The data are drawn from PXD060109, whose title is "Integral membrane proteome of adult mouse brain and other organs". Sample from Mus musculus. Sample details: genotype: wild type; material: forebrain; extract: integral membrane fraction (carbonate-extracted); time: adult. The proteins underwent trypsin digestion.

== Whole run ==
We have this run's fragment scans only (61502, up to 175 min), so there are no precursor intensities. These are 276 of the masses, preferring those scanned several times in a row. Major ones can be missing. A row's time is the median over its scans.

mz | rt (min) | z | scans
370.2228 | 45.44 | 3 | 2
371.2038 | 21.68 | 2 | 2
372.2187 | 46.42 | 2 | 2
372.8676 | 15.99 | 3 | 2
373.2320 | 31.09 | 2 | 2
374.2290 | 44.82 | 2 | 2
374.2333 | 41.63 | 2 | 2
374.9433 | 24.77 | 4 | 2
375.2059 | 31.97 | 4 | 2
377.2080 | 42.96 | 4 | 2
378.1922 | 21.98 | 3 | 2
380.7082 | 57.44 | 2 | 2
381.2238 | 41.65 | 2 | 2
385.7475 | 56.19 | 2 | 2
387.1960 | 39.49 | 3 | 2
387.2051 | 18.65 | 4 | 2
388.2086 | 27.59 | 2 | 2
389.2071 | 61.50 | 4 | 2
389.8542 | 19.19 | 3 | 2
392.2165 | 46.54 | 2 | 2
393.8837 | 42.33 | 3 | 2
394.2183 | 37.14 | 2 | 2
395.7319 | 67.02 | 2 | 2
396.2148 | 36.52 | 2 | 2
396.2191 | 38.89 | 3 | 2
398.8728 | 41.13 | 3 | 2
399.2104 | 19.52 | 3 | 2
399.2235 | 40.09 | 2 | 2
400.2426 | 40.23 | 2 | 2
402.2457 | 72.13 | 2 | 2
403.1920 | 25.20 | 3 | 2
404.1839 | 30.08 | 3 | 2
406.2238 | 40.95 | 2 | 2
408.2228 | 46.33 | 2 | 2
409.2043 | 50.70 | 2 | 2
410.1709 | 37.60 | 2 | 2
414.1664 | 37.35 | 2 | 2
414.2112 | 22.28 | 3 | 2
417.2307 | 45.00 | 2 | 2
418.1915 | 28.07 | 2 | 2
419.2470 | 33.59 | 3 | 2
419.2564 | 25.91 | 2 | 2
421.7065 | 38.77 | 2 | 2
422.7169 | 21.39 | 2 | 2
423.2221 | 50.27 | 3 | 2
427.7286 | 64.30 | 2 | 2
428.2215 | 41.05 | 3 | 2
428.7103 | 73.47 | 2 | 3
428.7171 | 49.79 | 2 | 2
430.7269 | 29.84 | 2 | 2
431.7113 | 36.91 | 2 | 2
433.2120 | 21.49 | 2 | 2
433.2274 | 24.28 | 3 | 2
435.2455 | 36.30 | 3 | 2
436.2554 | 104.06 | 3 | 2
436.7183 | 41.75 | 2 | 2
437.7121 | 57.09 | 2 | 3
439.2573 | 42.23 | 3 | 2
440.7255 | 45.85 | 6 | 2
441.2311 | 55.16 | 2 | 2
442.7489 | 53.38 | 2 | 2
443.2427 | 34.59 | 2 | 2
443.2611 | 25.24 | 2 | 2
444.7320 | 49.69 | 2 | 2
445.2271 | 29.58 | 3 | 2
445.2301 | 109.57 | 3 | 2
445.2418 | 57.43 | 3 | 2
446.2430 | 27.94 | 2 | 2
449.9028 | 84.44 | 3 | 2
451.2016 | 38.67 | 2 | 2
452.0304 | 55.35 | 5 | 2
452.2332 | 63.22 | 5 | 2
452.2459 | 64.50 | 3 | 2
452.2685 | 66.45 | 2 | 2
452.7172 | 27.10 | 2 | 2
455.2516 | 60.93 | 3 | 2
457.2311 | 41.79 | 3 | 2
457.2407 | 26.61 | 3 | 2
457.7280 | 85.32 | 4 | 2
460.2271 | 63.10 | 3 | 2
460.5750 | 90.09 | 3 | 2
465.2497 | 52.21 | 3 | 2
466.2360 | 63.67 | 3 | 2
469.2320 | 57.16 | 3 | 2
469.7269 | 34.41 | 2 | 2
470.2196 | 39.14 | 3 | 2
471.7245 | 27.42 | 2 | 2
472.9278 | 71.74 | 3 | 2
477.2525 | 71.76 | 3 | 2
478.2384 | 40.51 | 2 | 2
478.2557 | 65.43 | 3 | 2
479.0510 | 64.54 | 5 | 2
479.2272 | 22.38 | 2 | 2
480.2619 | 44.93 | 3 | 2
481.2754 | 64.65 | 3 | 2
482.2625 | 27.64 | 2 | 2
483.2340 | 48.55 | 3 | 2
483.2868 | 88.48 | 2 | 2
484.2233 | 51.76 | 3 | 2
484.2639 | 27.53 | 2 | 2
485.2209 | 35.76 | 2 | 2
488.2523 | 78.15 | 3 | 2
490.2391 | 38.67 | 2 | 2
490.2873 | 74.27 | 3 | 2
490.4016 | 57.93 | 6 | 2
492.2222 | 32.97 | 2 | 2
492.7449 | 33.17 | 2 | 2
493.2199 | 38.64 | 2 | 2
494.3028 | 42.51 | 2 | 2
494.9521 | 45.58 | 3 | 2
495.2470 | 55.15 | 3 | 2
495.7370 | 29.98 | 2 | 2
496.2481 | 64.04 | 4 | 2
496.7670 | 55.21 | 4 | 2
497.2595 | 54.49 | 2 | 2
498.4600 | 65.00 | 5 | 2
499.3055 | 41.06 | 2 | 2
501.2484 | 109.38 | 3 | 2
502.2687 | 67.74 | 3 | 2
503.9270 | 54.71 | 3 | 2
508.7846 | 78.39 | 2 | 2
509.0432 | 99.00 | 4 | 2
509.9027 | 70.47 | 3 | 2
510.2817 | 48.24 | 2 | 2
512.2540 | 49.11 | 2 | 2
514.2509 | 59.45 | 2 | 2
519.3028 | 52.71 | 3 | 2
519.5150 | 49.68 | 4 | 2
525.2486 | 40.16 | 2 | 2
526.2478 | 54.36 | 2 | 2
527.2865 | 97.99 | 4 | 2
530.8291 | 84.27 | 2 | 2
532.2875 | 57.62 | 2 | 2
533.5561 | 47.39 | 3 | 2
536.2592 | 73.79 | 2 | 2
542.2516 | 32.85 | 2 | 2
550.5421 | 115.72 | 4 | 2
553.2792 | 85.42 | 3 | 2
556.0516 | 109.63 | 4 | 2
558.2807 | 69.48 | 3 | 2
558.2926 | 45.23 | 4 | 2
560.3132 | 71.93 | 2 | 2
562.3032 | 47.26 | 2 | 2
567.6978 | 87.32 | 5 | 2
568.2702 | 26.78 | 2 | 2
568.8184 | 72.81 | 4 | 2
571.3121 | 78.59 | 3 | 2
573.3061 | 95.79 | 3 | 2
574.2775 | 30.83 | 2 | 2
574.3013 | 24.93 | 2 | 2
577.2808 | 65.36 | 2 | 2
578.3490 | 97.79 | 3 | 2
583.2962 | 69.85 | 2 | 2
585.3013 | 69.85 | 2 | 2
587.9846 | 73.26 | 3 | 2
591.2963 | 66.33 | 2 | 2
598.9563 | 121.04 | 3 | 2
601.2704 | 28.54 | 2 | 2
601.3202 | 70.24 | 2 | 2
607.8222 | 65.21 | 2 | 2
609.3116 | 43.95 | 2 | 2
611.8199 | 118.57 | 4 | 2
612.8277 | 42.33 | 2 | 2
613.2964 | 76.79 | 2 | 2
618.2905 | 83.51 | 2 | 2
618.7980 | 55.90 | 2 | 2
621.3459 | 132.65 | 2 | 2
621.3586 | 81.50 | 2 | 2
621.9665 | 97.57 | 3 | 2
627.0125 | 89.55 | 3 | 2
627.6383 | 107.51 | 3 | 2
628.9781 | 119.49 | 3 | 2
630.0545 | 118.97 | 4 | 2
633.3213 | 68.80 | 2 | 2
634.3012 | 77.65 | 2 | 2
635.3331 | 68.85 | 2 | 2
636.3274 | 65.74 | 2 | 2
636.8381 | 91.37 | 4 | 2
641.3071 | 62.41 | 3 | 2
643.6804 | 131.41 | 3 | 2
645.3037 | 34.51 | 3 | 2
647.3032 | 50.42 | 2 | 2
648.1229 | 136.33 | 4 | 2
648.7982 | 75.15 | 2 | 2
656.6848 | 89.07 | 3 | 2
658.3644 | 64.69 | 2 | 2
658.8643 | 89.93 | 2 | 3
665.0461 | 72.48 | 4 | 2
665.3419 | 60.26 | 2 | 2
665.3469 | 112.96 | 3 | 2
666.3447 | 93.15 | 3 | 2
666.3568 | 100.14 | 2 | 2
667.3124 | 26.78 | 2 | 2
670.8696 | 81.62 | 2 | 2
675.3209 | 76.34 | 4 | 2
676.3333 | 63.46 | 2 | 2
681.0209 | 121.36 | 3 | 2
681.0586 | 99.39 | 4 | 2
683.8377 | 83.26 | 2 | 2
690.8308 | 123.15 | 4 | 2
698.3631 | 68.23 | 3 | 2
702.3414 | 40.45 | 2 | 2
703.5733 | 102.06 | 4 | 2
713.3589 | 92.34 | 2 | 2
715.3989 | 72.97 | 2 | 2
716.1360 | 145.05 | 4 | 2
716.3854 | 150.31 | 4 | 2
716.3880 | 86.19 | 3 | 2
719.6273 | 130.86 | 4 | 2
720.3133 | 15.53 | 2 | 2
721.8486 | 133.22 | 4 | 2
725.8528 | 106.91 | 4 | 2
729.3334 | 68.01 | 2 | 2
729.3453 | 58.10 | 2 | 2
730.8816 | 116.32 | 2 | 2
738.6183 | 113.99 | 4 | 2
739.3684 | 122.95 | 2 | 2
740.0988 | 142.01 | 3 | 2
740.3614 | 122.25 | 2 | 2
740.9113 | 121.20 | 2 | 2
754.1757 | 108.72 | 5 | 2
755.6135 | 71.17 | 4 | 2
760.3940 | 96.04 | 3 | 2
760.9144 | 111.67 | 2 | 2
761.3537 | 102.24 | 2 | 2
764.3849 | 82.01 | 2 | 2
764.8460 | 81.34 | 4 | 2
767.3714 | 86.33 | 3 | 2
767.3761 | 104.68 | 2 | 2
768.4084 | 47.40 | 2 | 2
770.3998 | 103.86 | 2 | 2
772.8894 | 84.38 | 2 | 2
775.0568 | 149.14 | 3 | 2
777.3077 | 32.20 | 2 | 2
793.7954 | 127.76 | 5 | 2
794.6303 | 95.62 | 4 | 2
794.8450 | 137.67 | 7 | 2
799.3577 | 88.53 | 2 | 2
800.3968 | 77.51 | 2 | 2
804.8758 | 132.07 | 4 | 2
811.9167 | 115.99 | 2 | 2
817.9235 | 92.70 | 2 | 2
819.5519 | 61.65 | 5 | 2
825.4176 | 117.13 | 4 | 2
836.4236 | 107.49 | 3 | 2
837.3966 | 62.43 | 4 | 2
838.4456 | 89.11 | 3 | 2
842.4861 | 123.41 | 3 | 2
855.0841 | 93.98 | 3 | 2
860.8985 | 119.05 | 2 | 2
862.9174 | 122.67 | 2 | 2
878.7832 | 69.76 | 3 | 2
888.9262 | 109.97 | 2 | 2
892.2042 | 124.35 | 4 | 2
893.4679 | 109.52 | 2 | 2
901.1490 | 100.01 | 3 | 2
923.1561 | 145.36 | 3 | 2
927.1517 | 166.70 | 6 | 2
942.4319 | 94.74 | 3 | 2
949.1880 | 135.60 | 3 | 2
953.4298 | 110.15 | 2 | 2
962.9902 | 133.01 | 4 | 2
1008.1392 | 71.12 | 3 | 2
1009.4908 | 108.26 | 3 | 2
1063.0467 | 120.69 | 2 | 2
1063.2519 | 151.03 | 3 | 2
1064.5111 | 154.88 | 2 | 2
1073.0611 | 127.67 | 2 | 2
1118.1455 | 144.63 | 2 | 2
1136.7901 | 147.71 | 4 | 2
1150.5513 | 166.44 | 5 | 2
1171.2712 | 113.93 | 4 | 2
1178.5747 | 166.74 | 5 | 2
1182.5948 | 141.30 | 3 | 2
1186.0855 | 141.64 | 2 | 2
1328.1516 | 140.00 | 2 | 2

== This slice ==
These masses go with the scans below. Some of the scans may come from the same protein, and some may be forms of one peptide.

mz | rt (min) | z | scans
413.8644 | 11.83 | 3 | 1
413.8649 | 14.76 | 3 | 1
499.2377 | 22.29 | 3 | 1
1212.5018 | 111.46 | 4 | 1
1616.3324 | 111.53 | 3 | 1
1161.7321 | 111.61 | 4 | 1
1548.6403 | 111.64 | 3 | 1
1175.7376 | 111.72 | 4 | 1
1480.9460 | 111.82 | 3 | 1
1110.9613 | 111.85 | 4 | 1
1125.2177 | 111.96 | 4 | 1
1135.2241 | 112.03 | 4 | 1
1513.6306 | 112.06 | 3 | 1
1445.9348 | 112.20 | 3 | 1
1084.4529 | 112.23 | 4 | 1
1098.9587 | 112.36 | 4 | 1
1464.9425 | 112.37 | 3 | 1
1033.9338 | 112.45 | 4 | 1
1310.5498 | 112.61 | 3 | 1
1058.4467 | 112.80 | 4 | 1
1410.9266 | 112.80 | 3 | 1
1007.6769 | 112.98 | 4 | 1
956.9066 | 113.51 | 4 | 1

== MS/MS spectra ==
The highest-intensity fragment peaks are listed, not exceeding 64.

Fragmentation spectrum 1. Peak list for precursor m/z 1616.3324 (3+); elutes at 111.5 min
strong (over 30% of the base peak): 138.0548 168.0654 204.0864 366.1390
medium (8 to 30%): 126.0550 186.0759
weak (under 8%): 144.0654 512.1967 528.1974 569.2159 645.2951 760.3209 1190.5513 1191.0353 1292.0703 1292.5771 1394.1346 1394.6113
Peptide: no reliable match

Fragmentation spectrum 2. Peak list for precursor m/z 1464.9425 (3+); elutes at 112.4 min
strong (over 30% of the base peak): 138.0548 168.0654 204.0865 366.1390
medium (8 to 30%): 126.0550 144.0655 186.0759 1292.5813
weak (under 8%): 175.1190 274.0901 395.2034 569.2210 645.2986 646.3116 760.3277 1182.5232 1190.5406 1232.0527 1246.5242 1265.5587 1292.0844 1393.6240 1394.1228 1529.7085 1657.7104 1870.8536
Peptide: FKLDWLGNC[Carbamidomethyl]SGLNDDSYGYR plus an N-glycan near 2013 Da; its composition is open
Chance of being right: 0.90
Protein: Sodium/potassium-transporting ATPase subunit beta-1 (Atp1b1, P14094)
Fragment assignments:
- 138.0548: HexNAc fragment oxonium
- 204.0865: HexNAc oxonium
- 168.0654: HexNAc-2H2O oxonium
- 366.1390: HexHexNAc oxonium
- 186.0759: HexNAc-H2O oxonium
- 144.0655: HexNAc fragment oxonium
- 1292.5813: Y1++ 13C
- 1292.0844: Y1++
- 645.2986: y5+
- 1190.5406: Y0++
- 760.3277: y6+
- 395.2034: y3+
- 175.1190: y1+
- 1393.6240: Y2++
- 1246.5242: y11+

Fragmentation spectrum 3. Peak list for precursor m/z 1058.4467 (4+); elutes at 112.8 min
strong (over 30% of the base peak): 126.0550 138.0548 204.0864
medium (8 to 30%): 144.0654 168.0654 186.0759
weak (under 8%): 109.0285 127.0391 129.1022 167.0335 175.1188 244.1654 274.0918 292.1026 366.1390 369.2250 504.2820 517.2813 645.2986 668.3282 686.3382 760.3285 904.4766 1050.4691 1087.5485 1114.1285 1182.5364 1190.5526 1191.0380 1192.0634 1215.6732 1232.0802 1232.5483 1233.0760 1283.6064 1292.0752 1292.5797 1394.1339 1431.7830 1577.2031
Peptide: FKLDWLGNC[Carbamidomethyl]SGLNDDSYGYR, glycosylated (about 1851 Da of glycan, composition uncertain)
Chance of being right: 0.90
Protein: Sodium/potassium-transporting ATPase subunit beta-1 (Atp1b1, P14094)
Fragment assignments:
- 204.0864: HexNAc oxonium
- 138.0548: HexNAc fragment oxonium
- 186.0759: HexNAc-H2O oxonium
- 168.0654: HexNAc-2H2O oxonium
- 144.0654: HexNAc fragment oxonium
- 1292.5797: Y1++ 13C
- 366.1390: HexHexNAc oxonium
- 1292.0752: Y1++
- 645.2986: y5+
- 175.1188: y1+
- 760.3285: y6+
- 1190.5526: Y0++
- 504.2820: b4+

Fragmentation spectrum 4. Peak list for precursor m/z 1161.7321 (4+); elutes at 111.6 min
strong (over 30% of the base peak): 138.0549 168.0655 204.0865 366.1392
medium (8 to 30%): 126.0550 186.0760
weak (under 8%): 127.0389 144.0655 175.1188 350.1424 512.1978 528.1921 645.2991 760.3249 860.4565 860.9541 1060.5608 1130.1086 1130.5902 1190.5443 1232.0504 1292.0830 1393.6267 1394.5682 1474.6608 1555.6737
Peptide: FKLDWLGNC[Carbamidomethyl]SGLNDDSYGYR plus an N-glycan near 2264 Da; its composition is open
Chance of being right: 0.90
Protein: Sodium/potassium-transporting ATPase subunit beta-1 (Atp1b1, P14094)
Fragment assignments:
- 204.0865: HexNAc oxonium
- 138.0549: HexNAc fragment oxonium
- 168.0655: HexNAc-2H2O oxonium
- 366.1392: HexHexNAc oxonium
- 186.0760: HexNAc-H2O oxonium
- 144.0655: HexNAc fragment oxonium
- 1292.0830: Y1++
- 512.1978: HexHexNAcFuc oxonium
- 1190.5443: Y0++
- 645.2991: y5+
- 1393.6267: Y2++
- 528.1921: Hex2HexNAc oxonium
- 760.3249: y6+
- 1555.6737: Y4++
- 1474.6608: Y3++
- 860.4565: b7+
- 175.1188: y1+

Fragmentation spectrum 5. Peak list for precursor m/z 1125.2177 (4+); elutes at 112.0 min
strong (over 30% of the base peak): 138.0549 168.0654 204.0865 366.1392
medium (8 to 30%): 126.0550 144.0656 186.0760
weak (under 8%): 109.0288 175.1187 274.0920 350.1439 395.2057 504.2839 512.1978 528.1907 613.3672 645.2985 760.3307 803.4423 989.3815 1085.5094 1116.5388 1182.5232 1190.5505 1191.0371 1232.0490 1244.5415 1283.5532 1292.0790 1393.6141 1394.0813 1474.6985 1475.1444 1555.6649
Peptide: FKLDWLGNC[Carbamidomethyl]SGLNDDSYGYR carrying about 2118 Da of N-glycan of unsettled composition
Chance of being right: 0.90
Protein: Sodium/potassium-transporting ATPase subunit beta-1 (Atp1b1, P14094)
Fragment assignments:
- 138.0549: HexNAc fragment oxonium
- 204.0865: HexNAc oxonium
- 168.0654: HexNAc-2H2O oxonium
- 366.1392: HexHexNAc oxonium
- 186.0760: HexNAc-H2O oxonium
- 144.0656: HexNAc fragment oxonium
- 1292.0790: Y1++
- 1190.5505: Y0++
- 512.1978: HexHexNAcFuc oxonium
- 528.1907: Hex2HexNAc oxonium
- 645.2985: y5+
- 1393.6141: Y2++
- 175.1187: y1+
- 760.3307: y6+
- 1555.6649: Y4++
- 1116.5388: b9-H2O+
- 989.3815: y8+
- 504.2839: b4+
- 395.2057: y3+
- 803.4423: b6+

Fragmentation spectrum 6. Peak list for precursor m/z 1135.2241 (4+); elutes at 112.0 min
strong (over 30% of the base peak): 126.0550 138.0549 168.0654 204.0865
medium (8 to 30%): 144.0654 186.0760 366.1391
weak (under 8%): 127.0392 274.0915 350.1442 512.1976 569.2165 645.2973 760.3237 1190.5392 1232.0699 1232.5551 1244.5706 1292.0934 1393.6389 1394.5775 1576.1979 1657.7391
Peptide: no peptide assigned

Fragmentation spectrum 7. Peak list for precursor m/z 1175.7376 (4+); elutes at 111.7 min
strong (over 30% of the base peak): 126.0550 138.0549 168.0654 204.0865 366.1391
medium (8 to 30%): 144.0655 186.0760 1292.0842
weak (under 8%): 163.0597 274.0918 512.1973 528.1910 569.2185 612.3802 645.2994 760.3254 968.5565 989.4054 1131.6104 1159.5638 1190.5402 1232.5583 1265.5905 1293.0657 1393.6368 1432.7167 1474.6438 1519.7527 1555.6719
Peptide: none found

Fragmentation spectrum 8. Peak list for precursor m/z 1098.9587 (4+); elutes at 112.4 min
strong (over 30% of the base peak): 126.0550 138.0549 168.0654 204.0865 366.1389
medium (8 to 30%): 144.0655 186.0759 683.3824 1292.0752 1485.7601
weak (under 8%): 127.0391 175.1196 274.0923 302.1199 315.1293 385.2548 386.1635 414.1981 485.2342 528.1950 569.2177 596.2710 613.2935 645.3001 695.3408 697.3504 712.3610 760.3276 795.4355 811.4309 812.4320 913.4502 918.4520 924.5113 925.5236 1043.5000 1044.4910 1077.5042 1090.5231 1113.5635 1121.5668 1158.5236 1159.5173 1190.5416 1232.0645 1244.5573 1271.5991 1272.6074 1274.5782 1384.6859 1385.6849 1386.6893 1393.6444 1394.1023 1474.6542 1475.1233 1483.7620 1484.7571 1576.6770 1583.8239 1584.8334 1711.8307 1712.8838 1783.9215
Peptide: FKLDWLGNC[Carbamidomethyl]SGLNDDSYGYR plus an N-glycan near 2013 Da; its composition is open
Chance of being right: 0.90
Protein: Sodium/potassium-transporting ATPase subunit beta-1 (Atp1b1, P14094)
Fragment assignments:
- 138.0549: HexNAc fragment oxonium
- 204.0865: HexNAc oxonium
- 168.0654: HexNAc-2H2O oxonium
- 366.1389: HexHexNAc oxonium
- 186.0759: HexNAc-H2O oxonium
- 144.0655: HexNAc fragment oxonium
- 1292.0752: Y1++
- 1159.5173: y10+
- 1190.5416: Y0++
- 645.3001: y5+
- 175.1196: y1+
- 760.3276: y6+
- 528.1950: Hex2HexNAc oxonium
- 1474.6542: Y3++

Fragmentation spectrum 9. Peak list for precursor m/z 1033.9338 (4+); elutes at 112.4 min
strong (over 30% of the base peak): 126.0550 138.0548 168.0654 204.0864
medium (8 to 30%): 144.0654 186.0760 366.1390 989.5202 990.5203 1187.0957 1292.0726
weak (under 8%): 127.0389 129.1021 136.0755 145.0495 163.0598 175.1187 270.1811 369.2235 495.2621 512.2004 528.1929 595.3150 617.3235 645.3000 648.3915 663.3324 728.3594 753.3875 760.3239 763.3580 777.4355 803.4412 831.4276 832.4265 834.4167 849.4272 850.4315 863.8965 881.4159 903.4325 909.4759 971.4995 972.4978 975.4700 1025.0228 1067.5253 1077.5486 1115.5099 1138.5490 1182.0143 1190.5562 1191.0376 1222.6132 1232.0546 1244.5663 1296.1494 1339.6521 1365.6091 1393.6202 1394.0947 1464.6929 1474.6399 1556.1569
Peptide: FKLDWLGNC[Carbamidomethyl]SGLNDDSYGYR with an N-glycan of about 1753 Da, composition not settled
Chance of being right: 0.90
Protein: Sodium/potassium-transporting ATPase subunit beta-1 (Atp1b1, P14094)
Fragment assignments:
- 204.0864: HexNAc oxonium
- 138.0548: HexNAc fragment oxonium
- 168.0654: HexNAc-2H2O oxonium
- 186.0760: HexNAc-H2O oxonium
- 366.1390: HexHexNAc oxonium
- 1292.0726: Y1++
- 144.0654: HexNAc fragment oxonium
- 645.3000: y5+
- 175.1187: y1+
- 1190.5562: Y0++
- 1393.6202: Y2++
- 528.1929: Hex2HexNAc oxonium
- 1474.6399: Y3++
- 760.3239: y6+
- 803.4412: b6+
- 512.2004: HexHexNAcFuc oxonium
- 136.0755: imm Y

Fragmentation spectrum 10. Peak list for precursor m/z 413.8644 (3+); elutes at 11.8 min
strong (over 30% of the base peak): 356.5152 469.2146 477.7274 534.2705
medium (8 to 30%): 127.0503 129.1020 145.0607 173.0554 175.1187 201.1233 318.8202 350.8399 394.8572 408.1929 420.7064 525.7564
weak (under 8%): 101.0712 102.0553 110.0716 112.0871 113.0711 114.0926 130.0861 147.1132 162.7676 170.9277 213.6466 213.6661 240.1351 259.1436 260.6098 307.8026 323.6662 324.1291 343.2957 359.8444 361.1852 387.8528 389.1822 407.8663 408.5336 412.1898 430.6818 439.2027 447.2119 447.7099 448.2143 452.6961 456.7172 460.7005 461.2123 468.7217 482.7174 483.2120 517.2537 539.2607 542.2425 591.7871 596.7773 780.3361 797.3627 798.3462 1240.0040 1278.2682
Peptide: GDINH[Carbamidomethyl]ERGER
Chance of being right: 0.70
Alternative assignments: other (0.30)
Protein: Sodium/potassium-transporting ATPase subunit beta-1 (Atp1b1, P14094), if the peptide is right
Fragment assignments:
- 477.7274: y7++
- 534.2705: y8++
- 356.5152: y8+++
- 469.2146: y7-NH3++
- 394.8572: y9+++
- 175.1187: y1+
- 525.7564: y8-NH3++
- 420.7064: y6++
- 318.8202: y7+++
- 408.1929: prec-NH3+++
- 145.0607: a2+
- 173.0554: b2+
- 110.0716: imm H
- 112.0871: imm R-NH3
- 468.7217: b8++
- 323.6662: y5++
- 259.1436: y4++
- 591.7871: y9++
- 102.0553: imm E
- 412.1898: y6-NH3++
- 361.1852: y3+
- 324.1291: int(H[Carbamidomethyl]E)

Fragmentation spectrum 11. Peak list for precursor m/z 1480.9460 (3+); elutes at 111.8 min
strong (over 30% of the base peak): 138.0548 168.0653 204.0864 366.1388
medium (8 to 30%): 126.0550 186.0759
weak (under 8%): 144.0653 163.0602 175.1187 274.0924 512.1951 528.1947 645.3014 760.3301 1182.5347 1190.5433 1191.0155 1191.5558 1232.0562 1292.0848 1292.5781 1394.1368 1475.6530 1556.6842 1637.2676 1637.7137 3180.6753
Peptide: unknown

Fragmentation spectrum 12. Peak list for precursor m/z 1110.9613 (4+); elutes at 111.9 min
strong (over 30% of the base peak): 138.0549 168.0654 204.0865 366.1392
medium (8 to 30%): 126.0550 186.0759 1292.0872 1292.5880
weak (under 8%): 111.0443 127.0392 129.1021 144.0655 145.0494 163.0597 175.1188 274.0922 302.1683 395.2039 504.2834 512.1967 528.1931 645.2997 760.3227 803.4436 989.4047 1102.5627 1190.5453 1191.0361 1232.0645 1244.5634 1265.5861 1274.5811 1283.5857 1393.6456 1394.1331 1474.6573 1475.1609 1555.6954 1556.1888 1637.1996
Peptide: FKLDWLGNC[Carbamidomethyl]SGLNDDSYGYR plus an N-glycan near 2061 Da; its composition is open
Chance of being right: 0.90
Protein: Sodium/potassium-transporting ATPase subunit beta-1 (Atp1b1, P14094)
Fragment assignments:
- 204.0865: HexNAc oxonium
- 138.0549: HexNAc fragment oxonium
- 168.0654: HexNAc-2H2O oxonium
- 366.1392: HexHexNAc oxonium
- 186.0759: HexNAc-H2O oxonium
- 1292.5880: Y1++ 13C
- 1292.0872: Y1++
- 512.1967: HexHexNAcFuc oxonium
- 144.0655: HexNAc fragment oxonium
- 645.2997: y5+
- 1190.5453: Y0++
- 1475.1609: Y3++ 13C
- 528.1931: Hex2HexNAc oxonium
- 760.3227: y6+
- 504.2834: b4+
- 175.1188: y1+
- 989.4047: y8+
- 1474.6573: Y3++
- 395.2039: y3+
- 803.4436: b6+

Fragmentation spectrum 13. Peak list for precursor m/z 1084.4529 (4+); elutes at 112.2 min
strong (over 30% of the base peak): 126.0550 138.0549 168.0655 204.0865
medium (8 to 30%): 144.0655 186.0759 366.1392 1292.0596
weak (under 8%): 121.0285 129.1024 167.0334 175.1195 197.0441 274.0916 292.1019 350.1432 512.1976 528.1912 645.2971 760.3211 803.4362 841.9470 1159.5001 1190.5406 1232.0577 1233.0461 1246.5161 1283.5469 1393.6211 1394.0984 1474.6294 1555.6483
Peptide: FKLDWLGNC[Carbamidomethyl]SGLNDDSYGYR, glycosylated (about 1955 Da of glycan, composition uncertain)
Chance of being right: 0.90
Protein: Sodium/potassium-transporting ATPase subunit beta-1 (Atp1b1, P14094)
Fragment assignments:
- 204.0865: HexNAc oxonium
- 138.0549: HexNAc fragment oxonium
- 168.0655: HexNAc-2H2O oxonium
- 186.0759: HexNAc-H2O oxonium
- 366.1392: HexHexNAc oxonium
- 1292.0596: Y1++
- 144.0655: HexNAc fragment oxonium
- 274.0916: NeuAc-H2O oxonium
- 1190.5406: Y0++
- 1393.6211: Y2++
- 645.2971: y5+
- 292.1019: NeuAc oxonium
- 175.1195: y1+
- 1555.6483: Y4++
- 528.1912: Hex2HexNAc oxonium
- 1474.6294: Y3++
- 760.3211: y6+
- 803.4362: b6+
- 1159.5001: y10+
- 1246.5161: y11+

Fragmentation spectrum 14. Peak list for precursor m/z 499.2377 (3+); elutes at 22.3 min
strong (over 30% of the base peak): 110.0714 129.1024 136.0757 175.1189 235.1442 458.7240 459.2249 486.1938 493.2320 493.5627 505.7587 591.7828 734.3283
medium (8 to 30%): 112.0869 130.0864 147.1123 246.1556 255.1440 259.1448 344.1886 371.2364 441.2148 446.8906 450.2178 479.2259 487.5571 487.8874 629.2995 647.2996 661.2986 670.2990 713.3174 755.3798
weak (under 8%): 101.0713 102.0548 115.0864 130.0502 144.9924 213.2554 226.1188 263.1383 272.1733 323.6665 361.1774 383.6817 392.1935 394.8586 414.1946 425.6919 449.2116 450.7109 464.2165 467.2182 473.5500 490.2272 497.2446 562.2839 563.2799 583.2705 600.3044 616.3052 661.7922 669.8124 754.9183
Peptide: unidentified

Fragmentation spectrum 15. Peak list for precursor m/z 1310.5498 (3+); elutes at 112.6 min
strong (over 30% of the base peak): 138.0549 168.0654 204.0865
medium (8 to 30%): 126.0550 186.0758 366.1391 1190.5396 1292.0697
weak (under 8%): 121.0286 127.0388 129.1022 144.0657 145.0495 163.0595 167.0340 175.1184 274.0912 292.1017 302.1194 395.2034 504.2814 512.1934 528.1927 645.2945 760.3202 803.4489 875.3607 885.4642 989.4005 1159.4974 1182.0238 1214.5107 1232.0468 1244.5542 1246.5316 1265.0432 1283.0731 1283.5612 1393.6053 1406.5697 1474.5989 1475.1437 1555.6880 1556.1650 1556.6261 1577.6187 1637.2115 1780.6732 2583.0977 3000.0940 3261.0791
Peptide: FKLDWLGNC[Carbamidomethyl]SGLNDDSYGYR carrying about 1550 Da of N-glycan of unsettled composition
Chance of being right: 0.90
Protein: Sodium/potassium-transporting ATPase subunit beta-1 (Atp1b1, P14094)
Fragment assignments:
- 204.0865: HexNAc oxonium
- 138.0549: HexNAc fragment oxonium
- 168.0654: HexNAc-2H2O oxonium
- 366.1391: HexHexNAc oxonium
- 186.0758: HexNAc-H2O oxonium
- 1292.0697: Y1++
- 1190.5396: Y0++
- 144.0657: HexNAc fragment oxonium
- 645.2945: y5+
- 1393.6053: Y2++
- 760.3202: y6+
- 989.4005: y8+
- 395.2034: y3+
- 512.1934: HexHexNAcFuc oxonium
- 528.1927: Hex2HexNAc oxonium
- 803.4489: b6+
- 504.2814: b4+
- 1246.5316: y11+
- 1159.4974: y10+
- 2583.0977: Y1+
- 1577.6187: y14+
- 1406.5697: y12+
- 1555.6880: Y4++
- 175.1184: y1+
- 875.3607: y7+

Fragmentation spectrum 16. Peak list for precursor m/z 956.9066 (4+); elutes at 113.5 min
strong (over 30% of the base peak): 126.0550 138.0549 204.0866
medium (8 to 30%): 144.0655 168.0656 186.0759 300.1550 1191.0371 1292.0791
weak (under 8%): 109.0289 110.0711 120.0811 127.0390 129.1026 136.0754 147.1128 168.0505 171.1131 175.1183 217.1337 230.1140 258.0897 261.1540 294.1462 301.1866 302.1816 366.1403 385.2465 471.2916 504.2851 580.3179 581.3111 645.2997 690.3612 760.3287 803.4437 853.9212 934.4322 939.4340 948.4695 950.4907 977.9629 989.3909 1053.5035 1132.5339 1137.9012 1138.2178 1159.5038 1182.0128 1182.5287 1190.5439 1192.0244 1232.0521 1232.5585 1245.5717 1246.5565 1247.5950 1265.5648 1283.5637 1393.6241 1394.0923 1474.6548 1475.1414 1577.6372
Peptide: FKLDWLGNC[Carbamidomethyl]SGLNDDSYGYR with an N-glycan of about 1445 Da, composition not settled
Chance of being right: 0.90
Protein: Sodium/potassium-transporting ATPase subunit beta-1 (Atp1b1, P14094)
Fragment assignments:
- 204.0866: HexNAc oxonium
- 138.0549: HexNAc fragment oxonium
- 168.0656: HexNAc-2H2O oxonium
- 186.0759: HexNAc-H2O oxonium
- 1292.0791: Y1++
- 1191.0371: Y0++ 13C
- 144.0655: HexNAc fragment oxonium
- 171.1131: int(LG)
- 366.1403: HexHexNAc oxonium
- 1190.5439: Y0++
- 645.2997: y5+
- 1393.6241: Y2++
- 175.1183: y1+
- 690.3612: b5+
- 1246.5565: y11+
- 803.4437: b6+
- 120.0811: imm F
- 504.2851: b4+
- 989.3909: y8+
- 760.3287: y6+
- 1159.5038: y10+
- 136.0754: imm Y
- 1577.6372: y14+
- 1474.6548: Y3++

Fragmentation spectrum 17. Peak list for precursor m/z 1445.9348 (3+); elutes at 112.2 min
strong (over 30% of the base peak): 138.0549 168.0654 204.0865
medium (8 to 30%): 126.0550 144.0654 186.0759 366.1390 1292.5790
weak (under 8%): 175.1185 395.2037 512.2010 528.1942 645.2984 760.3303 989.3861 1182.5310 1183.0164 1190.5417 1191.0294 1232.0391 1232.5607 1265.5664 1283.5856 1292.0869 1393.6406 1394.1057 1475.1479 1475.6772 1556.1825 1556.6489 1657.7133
Peptide: FKLDWLGNC[Carbamidomethyl]SGLNDDSYGYR carrying about 1956 Da of N-glycan of unsettled composition
Chance of being right: 0.90
Protein: Sodium/potassium-transporting ATPase subunit beta-1 (Atp1b1, P14094)
Fragment assignments:
- 204.0865: HexNAc oxonium
- 138.0549: HexNAc fragment oxonium
- 168.0654: HexNAc-2H2O oxonium
- 186.0759: HexNAc-H2O oxonium
- 366.1390: HexHexNAc oxonium
- 1292.5790: Y1++ 13C
- 144.0654: HexNAc fragment oxonium
- 1292.0869: Y1++
- 645.2984: y5+
- 1190.5417: Y0++
- 528.1942: Hex2HexNAc oxonium
- 760.3303: y6+
- 512.2010: HexHexNAcFuc oxonium
- 395.2037: y3+
- 175.1185: y1+
- 989.3861: y8+

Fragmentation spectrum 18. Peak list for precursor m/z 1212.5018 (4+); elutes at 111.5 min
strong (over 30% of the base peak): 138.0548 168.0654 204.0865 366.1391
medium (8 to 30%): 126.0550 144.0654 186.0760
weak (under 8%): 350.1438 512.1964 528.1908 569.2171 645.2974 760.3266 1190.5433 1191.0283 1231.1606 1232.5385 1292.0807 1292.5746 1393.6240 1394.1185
Peptide: unidentified

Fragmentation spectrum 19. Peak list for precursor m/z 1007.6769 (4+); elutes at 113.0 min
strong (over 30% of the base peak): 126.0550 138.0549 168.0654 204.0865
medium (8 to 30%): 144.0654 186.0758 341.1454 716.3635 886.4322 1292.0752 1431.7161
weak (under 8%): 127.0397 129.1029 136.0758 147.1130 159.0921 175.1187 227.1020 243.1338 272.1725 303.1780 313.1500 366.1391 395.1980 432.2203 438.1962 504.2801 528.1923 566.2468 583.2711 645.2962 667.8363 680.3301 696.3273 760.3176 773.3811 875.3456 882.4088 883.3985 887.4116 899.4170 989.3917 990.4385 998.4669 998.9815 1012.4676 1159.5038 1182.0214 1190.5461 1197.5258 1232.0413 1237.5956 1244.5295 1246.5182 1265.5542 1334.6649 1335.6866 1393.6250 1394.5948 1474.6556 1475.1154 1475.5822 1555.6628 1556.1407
Peptide: FKLDWLGNC[Carbamidomethyl]SGLNDDSYGYR plus an N-glycan near 1648 Da; its composition is open
Chance of being right: 0.90
Protein: Sodium/potassium-transporting ATPase subunit beta-1 (Atp1b1, P14094)
Fragment assignments:
- 204.0865: HexNAc oxonium
- 138.0549: HexNAc fragment oxonium
- 168.0654: HexNAc-2H2O oxonium
- 186.0758: HexNAc-H2O oxonium
- 144.0654: HexNAc fragment oxonium
- 1292.0752: Y1++
- 366.1391: HexHexNAc oxonium
- 1190.5461: Y0++
- 645.2962: y5+
- 175.1187: y1+
- 1393.6250: Y2++
- 136.0758: imm Y
- 760.3176: y6+
- 989.3917: y8+
- 159.0921: imm W
- 504.2801: b4+
- 528.1923: Hex2HexNAc oxonium
- 1246.5182: y11+
- 1474.6556: Y3++
- 395.1980: y3+
- 1555.6628: Y4++
- 1159.5038: y10+
- 875.3456: y7+

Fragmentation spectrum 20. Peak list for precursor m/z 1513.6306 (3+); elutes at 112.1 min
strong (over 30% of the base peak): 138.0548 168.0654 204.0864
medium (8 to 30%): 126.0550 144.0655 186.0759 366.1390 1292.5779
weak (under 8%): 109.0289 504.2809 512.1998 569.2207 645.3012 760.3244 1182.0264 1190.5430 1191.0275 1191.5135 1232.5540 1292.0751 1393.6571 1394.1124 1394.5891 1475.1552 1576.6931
Peptide: unidentified

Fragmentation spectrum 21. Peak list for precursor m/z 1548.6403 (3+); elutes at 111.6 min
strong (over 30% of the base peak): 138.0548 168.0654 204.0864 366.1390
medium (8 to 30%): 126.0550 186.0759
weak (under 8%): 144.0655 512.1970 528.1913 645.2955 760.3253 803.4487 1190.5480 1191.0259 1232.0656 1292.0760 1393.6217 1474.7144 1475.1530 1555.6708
Peptide: no peptide assigned

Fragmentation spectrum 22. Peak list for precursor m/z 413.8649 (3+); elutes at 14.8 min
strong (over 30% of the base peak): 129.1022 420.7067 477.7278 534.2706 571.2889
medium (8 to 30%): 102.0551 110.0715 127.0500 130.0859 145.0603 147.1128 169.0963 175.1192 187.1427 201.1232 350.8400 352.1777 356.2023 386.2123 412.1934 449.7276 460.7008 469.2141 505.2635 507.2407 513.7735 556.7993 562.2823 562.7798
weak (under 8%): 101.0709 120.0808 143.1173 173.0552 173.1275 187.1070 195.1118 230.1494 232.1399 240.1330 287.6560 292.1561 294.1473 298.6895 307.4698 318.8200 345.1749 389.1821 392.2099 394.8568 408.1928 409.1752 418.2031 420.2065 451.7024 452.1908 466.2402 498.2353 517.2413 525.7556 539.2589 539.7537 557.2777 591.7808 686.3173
Peptide: GDINHERGE[Carbamidomethyl]R
Chance of being right: 0.70
Alternative assignments: other (0.30)
Protein: Sodium/potassium-transporting ATPase subunit beta-1 (Atp1b1, P14094), if the peptide is right
Fragment assignments:
- 477.7278: y7++
- 420.7067: y6++
- 534.2706: y8++
- 469.2141: y7-NH3++
- 110.0715: imm H
- 175.1192: y1+
- 352.1777: y5++
- 102.0551: imm E
- 145.0603: a2+
- 412.1934: y6-NH3++
- 525.7556: y8-NH3++
- 287.6560: y4++
- 173.0552: b2+
- 591.7808: y9++
- 418.2031: y3+
- 408.1928: prec-NH3+++
- 318.8200: y7+++
- 394.8568: y9+++
- 557.2777: y4-NH3+
- 686.3173: y5-NH3+

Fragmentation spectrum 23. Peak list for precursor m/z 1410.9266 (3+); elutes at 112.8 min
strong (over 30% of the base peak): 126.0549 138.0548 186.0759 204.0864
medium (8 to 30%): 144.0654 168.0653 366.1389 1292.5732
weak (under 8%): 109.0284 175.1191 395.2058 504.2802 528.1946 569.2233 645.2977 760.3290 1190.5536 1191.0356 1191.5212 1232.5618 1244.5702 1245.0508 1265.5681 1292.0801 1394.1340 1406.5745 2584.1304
Peptide: FKLDWLGNC[Carbamidomethyl]SGLNDDSYGYR, glycosylated (about 1851 Da of glycan, composition uncertain)
Chance of being right: 0.90
Protein: Sodium/potassium-transporting ATPase subunit beta-1 (Atp1b1, P14094)
Fragment assignments:
- 204.0864: HexNAc oxonium
- 138.0548: HexNAc fragment oxonium
- 186.0759: HexNAc-H2O oxonium
- 168.0653: HexNAc-2H2O oxonium
- 144.0654: HexNAc fragment oxonium
- 1292.5732: Y1++ 13C
- 366.1389: HexHexNAc oxonium
- 1292.0801: Y1++
- 645.2977: y5+
- 760.3290: y6+
- 1190.5536: Y0++
- 395.2058: y3+
- 504.2802: b4+
- 175.1191: y1+
- 528.1946: Hex2HexNAc oxonium
- 1406.5745: y12+

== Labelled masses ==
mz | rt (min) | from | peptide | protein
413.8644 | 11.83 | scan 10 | GDINH[Carbamidomethyl]ERGER (uncertain) | Atp1b1, if the peptide is right
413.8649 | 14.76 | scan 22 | GDINHERGE[Carbamidomethyl]R (uncertain) | Atp1b1, if the peptide is right
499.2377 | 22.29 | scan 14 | not assigned | -
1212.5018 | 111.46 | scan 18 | not assigned | -
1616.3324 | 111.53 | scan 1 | not assigned | -
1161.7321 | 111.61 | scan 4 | FKLDWLGNC[Carbamidomethyl]SGLNDDSYGYR with an N-glycan of about 2264 Da, composition not settled | Atp1b1
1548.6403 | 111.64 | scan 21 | not assigned | -
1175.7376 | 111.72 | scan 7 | not assigned | -
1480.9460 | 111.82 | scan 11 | not assigned | -
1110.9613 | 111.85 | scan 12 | FKLDWLGNC[Carbamidomethyl]SGLNDDSYGYR plus an N-glycan near 2061 Da; its composition is open | Atp1b1
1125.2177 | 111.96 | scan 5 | FKLDWLGNC[Carbamidomethyl]SGLNDDSYGYR, glycosylated (about 2118 Da of glycan, composition uncertain) | Atp1b1
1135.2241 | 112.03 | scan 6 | not assigned | -
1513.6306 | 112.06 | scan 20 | not assigned | -
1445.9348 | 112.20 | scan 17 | FKLDWLGNC[Carbamidomethyl]SGLNDDSYGYR plus an N-glycan near 1956 Da; its composition is open | Atp1b1
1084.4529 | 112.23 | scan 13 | FKLDWLGNC[Carbamidomethyl]SGLNDDSYGYR carrying about 1955 Da of N-glycan of unsettled composition | Atp1b1
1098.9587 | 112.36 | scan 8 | FKLDWLGNC[Carbamidomethyl]SGLNDDSYGYR carrying about 2013 Da of N-glycan of unsettled composition | Atp1b1
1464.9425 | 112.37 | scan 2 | FKLDWLGNC[Carbamidomethyl]SGLNDDSYGYR plus an N-glycan near 2013 Da; its composition is open | Atp1b1
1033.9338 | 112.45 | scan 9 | FKLDWLGNC[Carbamidomethyl]SGLNDDSYGYR carrying about 1753 Da of N-glycan of unsettled composition | Atp1b1
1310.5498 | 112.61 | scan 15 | FKLDWLGNC[Carbamidomethyl]SGLNDDSYGYR carrying about 1550 Da of N-glycan of unsettled composition | Atp1b1
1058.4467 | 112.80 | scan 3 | FKLDWLGNC[Carbamidomethyl]SGLNDDSYGYR, glycosylated (about 1851 Da of glycan, composition uncertain) | Atp1b1
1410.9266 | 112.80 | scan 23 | FKLDWLGNC[Carbamidomethyl]SGLNDDSYGYR with an N-glycan of about 1851 Da, composition not settled | Atp1b1
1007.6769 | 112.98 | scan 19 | FKLDWLGNC[Carbamidomethyl]SGLNDDSYGYR, glycosylated (about 1648 Da of glycan, composition uncertain) | Atp1b1
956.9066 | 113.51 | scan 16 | FKLDWLGNC[Carbamidomethyl]SGLNDDSYGYR, glycosylated (about 1445 Da of glycan, composition uncertain) | Atp1b1